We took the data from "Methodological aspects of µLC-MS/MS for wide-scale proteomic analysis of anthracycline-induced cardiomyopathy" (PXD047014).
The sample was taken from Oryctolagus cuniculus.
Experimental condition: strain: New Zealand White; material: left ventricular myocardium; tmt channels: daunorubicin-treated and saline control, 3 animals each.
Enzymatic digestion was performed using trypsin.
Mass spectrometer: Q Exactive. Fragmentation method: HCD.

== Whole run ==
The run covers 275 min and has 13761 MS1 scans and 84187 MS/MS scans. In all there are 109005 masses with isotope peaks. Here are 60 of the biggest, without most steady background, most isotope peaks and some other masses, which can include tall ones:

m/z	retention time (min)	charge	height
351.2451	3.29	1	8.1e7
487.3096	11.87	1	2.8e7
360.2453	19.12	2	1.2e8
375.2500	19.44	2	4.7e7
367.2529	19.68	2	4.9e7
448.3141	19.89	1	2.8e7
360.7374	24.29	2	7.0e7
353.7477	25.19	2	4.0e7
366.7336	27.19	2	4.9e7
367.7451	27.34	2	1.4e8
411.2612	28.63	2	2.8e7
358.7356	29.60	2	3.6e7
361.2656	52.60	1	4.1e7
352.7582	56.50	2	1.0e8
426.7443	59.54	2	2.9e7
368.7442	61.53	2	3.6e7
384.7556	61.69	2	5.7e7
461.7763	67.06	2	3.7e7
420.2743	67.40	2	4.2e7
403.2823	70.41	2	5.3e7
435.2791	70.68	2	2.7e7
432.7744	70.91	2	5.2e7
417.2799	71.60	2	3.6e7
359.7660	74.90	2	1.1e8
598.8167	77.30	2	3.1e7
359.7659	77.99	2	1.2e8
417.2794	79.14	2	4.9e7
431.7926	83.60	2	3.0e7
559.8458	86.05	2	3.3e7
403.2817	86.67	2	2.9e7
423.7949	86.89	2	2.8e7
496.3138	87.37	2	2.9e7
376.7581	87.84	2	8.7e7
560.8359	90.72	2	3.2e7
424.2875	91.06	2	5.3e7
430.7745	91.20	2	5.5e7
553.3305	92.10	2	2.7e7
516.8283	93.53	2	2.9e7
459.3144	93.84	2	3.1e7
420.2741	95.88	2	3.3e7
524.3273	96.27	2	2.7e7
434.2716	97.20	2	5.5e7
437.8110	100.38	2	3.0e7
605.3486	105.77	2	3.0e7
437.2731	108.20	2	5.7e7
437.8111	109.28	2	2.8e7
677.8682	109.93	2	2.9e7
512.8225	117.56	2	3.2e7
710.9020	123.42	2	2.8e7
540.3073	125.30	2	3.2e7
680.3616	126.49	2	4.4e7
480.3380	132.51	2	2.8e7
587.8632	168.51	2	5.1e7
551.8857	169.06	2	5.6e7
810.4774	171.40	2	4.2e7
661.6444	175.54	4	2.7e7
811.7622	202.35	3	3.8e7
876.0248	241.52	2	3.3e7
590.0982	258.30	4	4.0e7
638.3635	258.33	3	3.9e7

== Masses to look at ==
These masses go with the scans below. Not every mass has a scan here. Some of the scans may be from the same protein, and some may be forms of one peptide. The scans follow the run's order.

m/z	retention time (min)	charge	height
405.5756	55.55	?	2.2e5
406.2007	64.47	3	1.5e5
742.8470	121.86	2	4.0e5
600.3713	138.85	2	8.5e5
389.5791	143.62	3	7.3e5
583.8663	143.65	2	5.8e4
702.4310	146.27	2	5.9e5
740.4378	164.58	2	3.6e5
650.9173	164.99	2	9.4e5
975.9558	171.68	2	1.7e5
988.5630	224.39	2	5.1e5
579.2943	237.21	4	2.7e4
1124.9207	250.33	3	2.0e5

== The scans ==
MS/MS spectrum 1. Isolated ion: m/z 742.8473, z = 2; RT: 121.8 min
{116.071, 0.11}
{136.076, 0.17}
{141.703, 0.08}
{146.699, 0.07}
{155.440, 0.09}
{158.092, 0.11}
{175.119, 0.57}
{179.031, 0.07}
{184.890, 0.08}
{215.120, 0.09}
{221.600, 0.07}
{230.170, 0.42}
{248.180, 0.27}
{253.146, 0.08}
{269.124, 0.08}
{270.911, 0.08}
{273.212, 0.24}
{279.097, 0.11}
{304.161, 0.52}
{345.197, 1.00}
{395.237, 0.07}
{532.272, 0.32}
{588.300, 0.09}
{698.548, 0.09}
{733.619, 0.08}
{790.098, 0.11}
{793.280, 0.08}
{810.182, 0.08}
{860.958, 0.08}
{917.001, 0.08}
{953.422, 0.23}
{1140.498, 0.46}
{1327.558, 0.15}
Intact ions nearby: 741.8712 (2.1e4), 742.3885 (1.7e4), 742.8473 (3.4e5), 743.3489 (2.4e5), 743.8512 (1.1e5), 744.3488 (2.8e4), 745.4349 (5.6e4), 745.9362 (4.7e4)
Match: [+229.1629]-N[+0.9840]GWSYDVEER (confident)
Source protein: NADH dehydrogenase [ubiquinone] iron-sulfur protein 4, mitochondrial (NDUFS4, G1SE27)
Assignments: 175.12 (y1), 304.16 (y2), 532.27 (y4), 1140.50 (y9), 345.20 (b1), 588.30 (b3), 953.42 (b6), 158.09 (y1-NH3), 279.10 (internal YD), 136.08 (imm. Y), 230.17 (cleaved tag)

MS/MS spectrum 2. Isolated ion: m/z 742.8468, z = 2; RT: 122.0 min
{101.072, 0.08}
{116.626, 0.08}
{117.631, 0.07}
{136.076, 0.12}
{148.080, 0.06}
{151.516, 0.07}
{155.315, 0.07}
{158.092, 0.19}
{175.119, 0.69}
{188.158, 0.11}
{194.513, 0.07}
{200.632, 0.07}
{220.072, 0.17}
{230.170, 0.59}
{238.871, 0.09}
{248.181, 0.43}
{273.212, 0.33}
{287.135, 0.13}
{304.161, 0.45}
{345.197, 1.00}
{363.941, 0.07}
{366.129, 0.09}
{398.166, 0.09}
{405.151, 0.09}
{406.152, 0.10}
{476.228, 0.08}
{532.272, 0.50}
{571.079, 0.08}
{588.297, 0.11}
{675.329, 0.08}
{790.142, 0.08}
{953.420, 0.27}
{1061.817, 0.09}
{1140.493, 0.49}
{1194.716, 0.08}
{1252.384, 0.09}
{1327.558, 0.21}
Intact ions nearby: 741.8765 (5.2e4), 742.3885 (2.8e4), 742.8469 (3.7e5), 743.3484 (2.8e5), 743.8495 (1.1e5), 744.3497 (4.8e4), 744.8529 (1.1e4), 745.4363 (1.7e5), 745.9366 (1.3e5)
The same precursor as scan 1 and at about the same time. The peaks in common include scan 1's b1, b3, b6, y1, y2, y4 and y9.
Match: [+229.1629]-N[+0.9840]GWSYDVEER (confident)
Source protein: NADH dehydrogenase [ubiquinone] iron-sulfur protein 4, mitochondrial (NDUFS4, G1SE27)
Assignments: 175.12 (y1), 304.16 (y2), 532.27 (y4), 1140.49 (y9), 345.20 (b1), 588.30 (b3), 675.33 (b4), 953.42 (b6), 158.09 (y1-NH3), 287.14 (y2-NH3), 366.13 (internal SYD), 136.08 (imm. Y), 230.17 (cleaved tag)

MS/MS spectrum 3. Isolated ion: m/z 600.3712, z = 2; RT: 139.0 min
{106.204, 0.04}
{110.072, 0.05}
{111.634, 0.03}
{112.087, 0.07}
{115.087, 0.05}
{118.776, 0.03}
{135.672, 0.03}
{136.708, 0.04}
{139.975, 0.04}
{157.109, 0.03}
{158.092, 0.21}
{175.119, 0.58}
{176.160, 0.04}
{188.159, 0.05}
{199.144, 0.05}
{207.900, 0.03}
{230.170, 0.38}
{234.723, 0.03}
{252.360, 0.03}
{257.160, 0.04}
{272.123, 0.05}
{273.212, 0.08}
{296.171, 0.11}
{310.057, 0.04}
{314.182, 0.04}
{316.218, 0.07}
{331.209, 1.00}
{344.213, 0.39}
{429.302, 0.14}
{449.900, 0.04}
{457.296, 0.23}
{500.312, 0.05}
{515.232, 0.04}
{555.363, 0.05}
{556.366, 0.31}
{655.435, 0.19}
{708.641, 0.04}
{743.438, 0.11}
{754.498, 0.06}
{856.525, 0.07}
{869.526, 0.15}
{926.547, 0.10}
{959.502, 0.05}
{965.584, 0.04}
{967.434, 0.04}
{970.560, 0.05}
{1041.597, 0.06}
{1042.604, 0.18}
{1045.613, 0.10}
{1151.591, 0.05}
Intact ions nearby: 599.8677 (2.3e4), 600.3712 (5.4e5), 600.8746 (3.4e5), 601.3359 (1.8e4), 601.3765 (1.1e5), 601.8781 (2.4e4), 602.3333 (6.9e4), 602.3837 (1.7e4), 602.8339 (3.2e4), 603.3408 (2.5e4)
Match: [+229.1629]-NIVVVDGVR (confident)
Source protein: Trifunctional enzyme subunit beta, mitochondrial (LOC100347496, G1SCE7)
Assignments: 175.12 (y1), 331.21 (y3), 743.44 (y7), 856.53 (y8), 344.21 (b1), 457.30 (b2), 556.37 (b3), 655.44 (b4), 754.50 (b5), 869.53 (b6), 926.55 (b7), 157.11 (y1-H2O), 158.09 (y1-NH3), 257.16 (y2-NH3), 314.18 (y3-NH3), 316.22 (a1), 429.30 (a2), 199.14 (internal VV), 272.12 (internal VDG), 112.09 (imm. R-NH3), 230.17 (cleaved tag)

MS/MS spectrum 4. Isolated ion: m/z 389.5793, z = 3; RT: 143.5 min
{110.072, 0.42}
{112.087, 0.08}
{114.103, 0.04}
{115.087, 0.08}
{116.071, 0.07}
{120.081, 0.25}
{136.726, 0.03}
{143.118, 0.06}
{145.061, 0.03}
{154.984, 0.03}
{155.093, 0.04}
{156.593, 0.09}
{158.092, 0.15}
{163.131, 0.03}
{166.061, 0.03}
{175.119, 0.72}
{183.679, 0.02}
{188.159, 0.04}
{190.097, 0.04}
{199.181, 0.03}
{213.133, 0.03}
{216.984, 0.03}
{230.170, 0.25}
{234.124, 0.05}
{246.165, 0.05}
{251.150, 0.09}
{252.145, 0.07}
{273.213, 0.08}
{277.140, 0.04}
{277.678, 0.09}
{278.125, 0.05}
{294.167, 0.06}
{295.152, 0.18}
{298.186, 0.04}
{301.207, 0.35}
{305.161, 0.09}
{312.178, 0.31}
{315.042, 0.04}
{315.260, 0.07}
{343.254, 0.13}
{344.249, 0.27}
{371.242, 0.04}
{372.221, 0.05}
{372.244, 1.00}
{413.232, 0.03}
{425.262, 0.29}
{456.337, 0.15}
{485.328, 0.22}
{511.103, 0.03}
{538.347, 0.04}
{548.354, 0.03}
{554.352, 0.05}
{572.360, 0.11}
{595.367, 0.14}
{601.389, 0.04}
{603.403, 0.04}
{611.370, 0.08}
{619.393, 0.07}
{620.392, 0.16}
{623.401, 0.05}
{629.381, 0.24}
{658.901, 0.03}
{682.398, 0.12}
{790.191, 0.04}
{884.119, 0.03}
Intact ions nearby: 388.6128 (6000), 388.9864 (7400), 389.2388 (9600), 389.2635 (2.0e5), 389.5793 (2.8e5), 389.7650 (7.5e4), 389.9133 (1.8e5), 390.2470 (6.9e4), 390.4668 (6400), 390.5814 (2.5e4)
Match: [+229.1629]-AALSGLLHR (confident)
Source protein: Trifunctional enzyme subunit beta, mitochondrial (LOC100347496, G1SCE7)
Assignments: 175.12 (y1), 312.18 (y2), 156.59 (y2++), 425.26 (y3), 213.13 (y3++), 538.35 (y4), 595.37 (y5), 298.19 (y5++), 682.40 (y6), 301.21 (b1), 372.24 (b2), 485.33 (b3), 572.36 (b4), 629.38 (b5), 158.09 (y1-NH3), 294.17 (y2-H2O), 295.15 (y2-NH3), 554.35 (b4-H2O), 611.37 (b5-H2O), 273.21 (a1), 344.25 (a2), 601.39 (a5), 145.06 (internal SG), 251.15 (internal LH), 110.07 (imm. H), 112.09 (imm. R-NH3), 230.17 (cleaved tag)

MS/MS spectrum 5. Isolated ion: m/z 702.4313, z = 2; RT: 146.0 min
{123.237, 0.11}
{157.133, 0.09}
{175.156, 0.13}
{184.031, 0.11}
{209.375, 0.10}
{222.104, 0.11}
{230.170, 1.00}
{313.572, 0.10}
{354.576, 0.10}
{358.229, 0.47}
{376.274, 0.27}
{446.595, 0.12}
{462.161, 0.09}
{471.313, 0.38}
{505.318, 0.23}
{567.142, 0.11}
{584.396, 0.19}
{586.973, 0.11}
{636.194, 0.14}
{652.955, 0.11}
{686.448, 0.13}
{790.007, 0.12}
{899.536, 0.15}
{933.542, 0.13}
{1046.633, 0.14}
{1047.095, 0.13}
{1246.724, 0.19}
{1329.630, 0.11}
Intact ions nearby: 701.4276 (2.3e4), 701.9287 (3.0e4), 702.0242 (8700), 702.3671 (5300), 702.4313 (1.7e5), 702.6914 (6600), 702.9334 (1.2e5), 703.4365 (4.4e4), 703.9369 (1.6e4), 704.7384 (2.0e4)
Match: [+229.1629]-QLITVDEK[+229.1629] (confident)
Source protein: NADH dehydrogenase [ubiquinone] iron-sulfur protein 4, mitochondrial (NDUFS4, G1SE27)
Assignments: 376.27 (y1), 505.32 (y2), 933.54 (y6), 1046.63 (y7), 358.23 (b1), 471.31 (b2), 584.40 (b3), 899.54 (b6), 230.17 (cleaved tag)

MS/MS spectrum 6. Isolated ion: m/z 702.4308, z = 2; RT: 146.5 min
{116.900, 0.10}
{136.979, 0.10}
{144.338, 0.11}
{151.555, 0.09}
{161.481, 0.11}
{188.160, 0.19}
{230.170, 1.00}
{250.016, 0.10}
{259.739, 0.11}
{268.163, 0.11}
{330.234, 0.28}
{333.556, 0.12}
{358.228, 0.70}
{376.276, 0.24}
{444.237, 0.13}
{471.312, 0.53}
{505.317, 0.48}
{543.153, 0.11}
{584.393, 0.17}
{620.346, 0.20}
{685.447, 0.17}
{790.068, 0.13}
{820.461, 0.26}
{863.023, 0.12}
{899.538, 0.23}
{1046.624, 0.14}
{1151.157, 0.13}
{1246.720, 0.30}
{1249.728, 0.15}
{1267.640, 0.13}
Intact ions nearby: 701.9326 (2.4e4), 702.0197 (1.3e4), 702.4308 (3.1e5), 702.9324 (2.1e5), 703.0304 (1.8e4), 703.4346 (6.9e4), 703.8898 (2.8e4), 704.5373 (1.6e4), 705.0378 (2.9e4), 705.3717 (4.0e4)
The same precursor as scan 5 and at about the same time. The peaks in common include that scan's b1, b2, b3, b6, y1, y2 and y7.
Match: [+229.1629]-QLITVDEK[+229.1629] (confident)
Source protein: NADH dehydrogenase [ubiquinone] iron-sulfur protein 4, mitochondrial (NDUFS4, G1SE27)
Assignments: 376.28 (y1), 505.32 (y2), 620.35 (y3), 820.46 (y5), 1046.62 (y7), 358.23 (b1), 471.31 (b2), 584.39 (b3), 685.45 (b4), 899.54 (b6), 330.23 (a1), 230.17 (cleaved tag)

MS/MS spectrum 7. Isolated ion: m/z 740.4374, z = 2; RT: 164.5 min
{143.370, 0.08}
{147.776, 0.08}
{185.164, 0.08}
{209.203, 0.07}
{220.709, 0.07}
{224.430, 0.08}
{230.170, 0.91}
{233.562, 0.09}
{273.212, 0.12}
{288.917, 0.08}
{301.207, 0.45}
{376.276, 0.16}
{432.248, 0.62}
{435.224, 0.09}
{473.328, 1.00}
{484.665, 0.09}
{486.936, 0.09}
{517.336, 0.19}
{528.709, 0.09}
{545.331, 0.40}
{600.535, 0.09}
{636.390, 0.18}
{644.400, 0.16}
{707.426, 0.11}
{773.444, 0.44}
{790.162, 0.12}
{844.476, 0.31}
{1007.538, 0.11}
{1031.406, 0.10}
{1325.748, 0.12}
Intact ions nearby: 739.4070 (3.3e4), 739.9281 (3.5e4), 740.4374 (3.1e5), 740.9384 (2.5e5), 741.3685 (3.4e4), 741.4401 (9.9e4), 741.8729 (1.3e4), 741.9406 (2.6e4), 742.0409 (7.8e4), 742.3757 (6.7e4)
Match: [+229.1629]-AMIVEAYPK[+229.1629] (confident)
Source protein: Trifunctional enzyme subunit beta, mitochondrial (LOC100347496, G1SCE7)
Assignments: 376.28 (y1), 473.33 (y2), 636.39 (y3), 707.43 (y4), 301.21 (b1), 432.25 (b2), 545.33 (b3), 644.40 (b4), 773.44 (b5), 844.48 (b6), 1007.54 (b7), 273.21 (a1), 517.34 (a3), 230.17 (cleaved tag)

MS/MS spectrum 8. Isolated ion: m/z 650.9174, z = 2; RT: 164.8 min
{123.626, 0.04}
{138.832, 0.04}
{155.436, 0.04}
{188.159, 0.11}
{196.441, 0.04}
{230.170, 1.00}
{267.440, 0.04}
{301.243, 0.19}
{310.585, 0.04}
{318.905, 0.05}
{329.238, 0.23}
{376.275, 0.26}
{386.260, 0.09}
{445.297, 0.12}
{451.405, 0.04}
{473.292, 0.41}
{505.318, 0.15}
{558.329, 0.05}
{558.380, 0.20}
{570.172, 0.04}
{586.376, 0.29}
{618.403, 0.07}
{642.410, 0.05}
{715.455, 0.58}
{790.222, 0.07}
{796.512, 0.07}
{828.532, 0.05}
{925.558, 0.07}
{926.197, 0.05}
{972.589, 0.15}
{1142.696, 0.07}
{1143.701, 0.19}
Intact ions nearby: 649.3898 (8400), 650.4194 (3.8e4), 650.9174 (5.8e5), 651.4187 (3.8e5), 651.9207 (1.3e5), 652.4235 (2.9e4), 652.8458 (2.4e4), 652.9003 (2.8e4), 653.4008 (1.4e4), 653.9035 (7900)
Match: [+229.1629]-VGSLPLEK[+229.1629] (confident)
Source protein: Trifunctional enzyme subunit beta, mitochondrial (LOC100347496, G1SCE7)
Assignments: 376.28 (y1), 505.32 (y2), 618.40 (y3), 715.46 (y4), 828.53 (y5), 972.59 (y7), 329.24 (b1), 386.26 (b2), 473.29 (b3), 586.38 (b4), 796.51 (b6), 925.56 (b7), 301.24 (a1), 445.30 (a3), 558.38 (a4), 230.17 (cleaved tag)

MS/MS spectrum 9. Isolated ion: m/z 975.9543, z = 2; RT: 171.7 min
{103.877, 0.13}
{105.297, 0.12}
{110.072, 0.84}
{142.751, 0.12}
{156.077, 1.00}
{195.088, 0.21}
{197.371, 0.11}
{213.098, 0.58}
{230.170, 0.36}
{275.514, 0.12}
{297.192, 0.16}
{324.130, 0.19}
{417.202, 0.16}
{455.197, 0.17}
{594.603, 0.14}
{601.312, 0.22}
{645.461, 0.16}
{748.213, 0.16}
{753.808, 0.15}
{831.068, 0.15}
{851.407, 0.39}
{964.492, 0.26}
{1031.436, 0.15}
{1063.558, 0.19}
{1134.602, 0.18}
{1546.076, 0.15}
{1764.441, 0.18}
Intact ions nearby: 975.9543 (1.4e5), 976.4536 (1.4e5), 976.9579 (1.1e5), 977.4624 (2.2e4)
Match: [+229.1629]-EGGQYSLVAAC[+45.9877]AAGGQGH (fairly confident)
Source protein: Trifunctional enzyme subunit beta, mitochondrial (LOC100347496, G1SCE7)
Assignments: 156.08 (y1), 213.10 (y2), 455.20 (y5), 601.31 (b4), 851.41 (b6), 964.49 (b7), 1063.56 (b8), 1134.60 (b9), 195.09 (y2-H2O), 324.13 (y3-NH3), 110.07 (imm. H), 230.17 (cleaved tag)

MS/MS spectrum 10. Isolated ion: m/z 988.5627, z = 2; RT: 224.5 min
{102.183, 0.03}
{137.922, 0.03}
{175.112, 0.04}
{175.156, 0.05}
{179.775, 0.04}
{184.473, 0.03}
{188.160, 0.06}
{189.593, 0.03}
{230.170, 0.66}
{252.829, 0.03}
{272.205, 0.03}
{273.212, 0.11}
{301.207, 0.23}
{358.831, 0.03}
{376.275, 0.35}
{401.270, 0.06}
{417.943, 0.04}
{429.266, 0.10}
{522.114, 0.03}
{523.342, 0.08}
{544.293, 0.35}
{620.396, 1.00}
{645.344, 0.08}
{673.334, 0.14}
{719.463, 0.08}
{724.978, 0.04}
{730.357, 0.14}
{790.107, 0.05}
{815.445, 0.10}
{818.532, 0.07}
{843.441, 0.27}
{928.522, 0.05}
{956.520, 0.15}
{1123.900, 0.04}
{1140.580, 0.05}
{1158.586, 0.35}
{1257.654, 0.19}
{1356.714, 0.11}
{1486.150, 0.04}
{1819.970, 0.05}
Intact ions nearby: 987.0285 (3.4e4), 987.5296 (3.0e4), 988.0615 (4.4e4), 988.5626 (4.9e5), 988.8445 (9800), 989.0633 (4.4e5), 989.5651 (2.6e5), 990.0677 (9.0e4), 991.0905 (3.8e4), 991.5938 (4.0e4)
Match: [+229.1629]-AQDEGLLSDVVPFK[+229.1629] (confident)
Source protein: Trifunctional enzyme subunit beta, mitochondrial (LOC100347496, G1SCE7)
Assignments: 376.28 (y1), 523.34 (y2), 620.40 (y3), 719.46 (y4), 818.53 (y5), 301.21 (b1), 429.27 (b2), 544.29 (b3), 673.33 (b4), 730.36 (b5), 843.44 (b6), 956.52 (b7), 1158.59 (b9), 1257.65 (b10), 1356.71 (b11), 1140.58 (b9-H2O), 273.21 (a1), 401.27 (a2), 645.34 (a4), 815.45 (a6), 230.17 (cleaved tag)

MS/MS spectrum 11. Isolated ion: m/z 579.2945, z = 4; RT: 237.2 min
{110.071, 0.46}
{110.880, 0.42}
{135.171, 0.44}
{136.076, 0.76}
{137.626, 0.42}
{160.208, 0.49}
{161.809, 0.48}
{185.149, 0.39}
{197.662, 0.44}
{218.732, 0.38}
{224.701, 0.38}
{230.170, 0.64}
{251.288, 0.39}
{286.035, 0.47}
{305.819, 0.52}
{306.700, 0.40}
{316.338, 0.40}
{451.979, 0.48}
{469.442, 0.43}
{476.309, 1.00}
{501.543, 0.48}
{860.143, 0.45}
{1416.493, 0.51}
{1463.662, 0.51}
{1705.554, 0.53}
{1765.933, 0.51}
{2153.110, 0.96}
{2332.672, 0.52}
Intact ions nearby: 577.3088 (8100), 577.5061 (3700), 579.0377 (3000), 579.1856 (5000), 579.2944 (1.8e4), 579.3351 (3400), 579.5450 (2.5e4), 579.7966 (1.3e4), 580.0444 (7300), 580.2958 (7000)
Match: no peptide assigned

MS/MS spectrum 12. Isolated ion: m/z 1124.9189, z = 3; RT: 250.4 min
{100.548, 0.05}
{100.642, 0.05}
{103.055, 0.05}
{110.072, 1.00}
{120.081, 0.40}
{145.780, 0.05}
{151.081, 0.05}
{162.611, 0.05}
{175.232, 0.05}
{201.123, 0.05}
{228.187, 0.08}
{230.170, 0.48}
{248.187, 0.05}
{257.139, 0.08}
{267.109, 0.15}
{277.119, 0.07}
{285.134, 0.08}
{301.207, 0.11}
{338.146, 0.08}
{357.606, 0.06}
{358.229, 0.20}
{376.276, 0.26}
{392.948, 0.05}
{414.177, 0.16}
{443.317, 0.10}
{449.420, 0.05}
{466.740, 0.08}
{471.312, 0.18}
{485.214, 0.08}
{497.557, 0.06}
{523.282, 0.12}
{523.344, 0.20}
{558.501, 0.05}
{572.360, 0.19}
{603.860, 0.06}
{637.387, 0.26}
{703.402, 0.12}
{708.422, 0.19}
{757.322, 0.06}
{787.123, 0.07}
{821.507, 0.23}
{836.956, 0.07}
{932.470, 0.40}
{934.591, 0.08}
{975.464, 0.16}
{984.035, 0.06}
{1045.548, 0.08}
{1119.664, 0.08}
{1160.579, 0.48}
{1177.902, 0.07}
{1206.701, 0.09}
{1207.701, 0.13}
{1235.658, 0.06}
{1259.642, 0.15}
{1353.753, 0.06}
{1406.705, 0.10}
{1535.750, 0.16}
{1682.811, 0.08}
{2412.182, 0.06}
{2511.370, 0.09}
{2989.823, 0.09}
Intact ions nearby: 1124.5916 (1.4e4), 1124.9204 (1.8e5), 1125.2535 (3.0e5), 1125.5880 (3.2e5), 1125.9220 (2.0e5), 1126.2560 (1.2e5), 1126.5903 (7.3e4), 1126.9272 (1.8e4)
Match: [+229.1629]-AGLTMNDIDVFEFHEAFSGQILANFK[+229.1629] (confident)
Source protein: Trifunctional enzyme subunit beta, mitochondrial (LOC100347496, G1SCE7)
Assignments: 376.28 (y1), 523.34 (y2), 637.39 (y3), 708.42 (y4), 821.51 (y5), 934.59 (y6), 1119.66 (y8), 1206.70 (y9), 603.86 (y9++), 301.21 (b1), 358.23 (b2), 471.31 (b3), 572.36 (b4), 703.40 (b5), 932.47 (b7), 1045.55 (b8), 1160.58 (b9), 1259.64 (b10), 1406.71 (b11), 1535.75 (b12), 836.96 (y13-H2O++), 443.32 (a3), 257.14 (internal FH-CO), 267.11 (internal HE), 277.12 (internal FE), 285.13 (internal FH), 338.15 (internal HEA), 414.18 (internal EFH), 485.21 (internal FHEA), 110.07 (imm. H), 120.08 (imm. F), 230.17 (cleaved tag)

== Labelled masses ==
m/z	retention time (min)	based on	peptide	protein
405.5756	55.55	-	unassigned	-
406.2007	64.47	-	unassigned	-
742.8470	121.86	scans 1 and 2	[+229.1629]-N[+0.9840]GWSYDVEER	NDUFS4
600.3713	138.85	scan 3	[+229.1629]-NIVVVDGVR	Trifunctional enzyme subunit beta, mitochondrial (G1SCE7)
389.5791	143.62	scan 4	[+229.1629]-AALSGLLHR	Trifunctional enzyme subunit beta, mitochondrial (G1SCE7)
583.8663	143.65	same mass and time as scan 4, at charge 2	[+229.1629]-AALSGLLHR	Trifunctional enzyme subunit beta, mitochondrial (G1SCE7)
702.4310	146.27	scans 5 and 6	[+229.1629]-QLITVDEK[+229.1629]	NDUFS4
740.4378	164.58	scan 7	[+229.1629]-AMIVEAYPK[+229.1629]	Trifunctional enzyme subunit beta, mitochondrial (G1SCE7)
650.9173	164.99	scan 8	[+229.1629]-VGSLPLEK[+229.1629]	Trifunctional enzyme subunit beta, mitochondrial (G1SCE7)
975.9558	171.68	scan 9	[+229.1629]-EGGQYSLVAAC[+45.9877]AAGGQGH	Trifunctional enzyme subunit beta, mitochondrial (G1SCE7)
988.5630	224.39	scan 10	[+229.1629]-AQDEGLLSDVVPFK[+229.1629]	Trifunctional enzyme subunit beta, mitochondrial (G1SCE7)
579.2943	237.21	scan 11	unassigned	-
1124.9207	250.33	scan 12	[+229.1629]-AGLTMNDIDVFEFHEAFSGQILANFK[+229.1629]	Trifunctional enzyme subunit beta, mitochondrial (G1SCE7)

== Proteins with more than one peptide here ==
- Scans 1, 2, 5 and 6: 2 peptides of NADH dehydrogenase [ubiquinone] iron-sulfur protein 4, mitochondrial (NDUFS4, G1SE27). These scans cover residues 117-124 and 207-216 of its 241 residues.
- Scans 3, 4, 7, 8, 9, 10 and 12: 7 peptides of Trifunctional enzyme subunit beta, mitochondrial (LOC100347496, G1SCE7). These scans cover residues 54-62, 83-91, 256-269, 367-392, 410-417 and 449-475 of its 475 residues.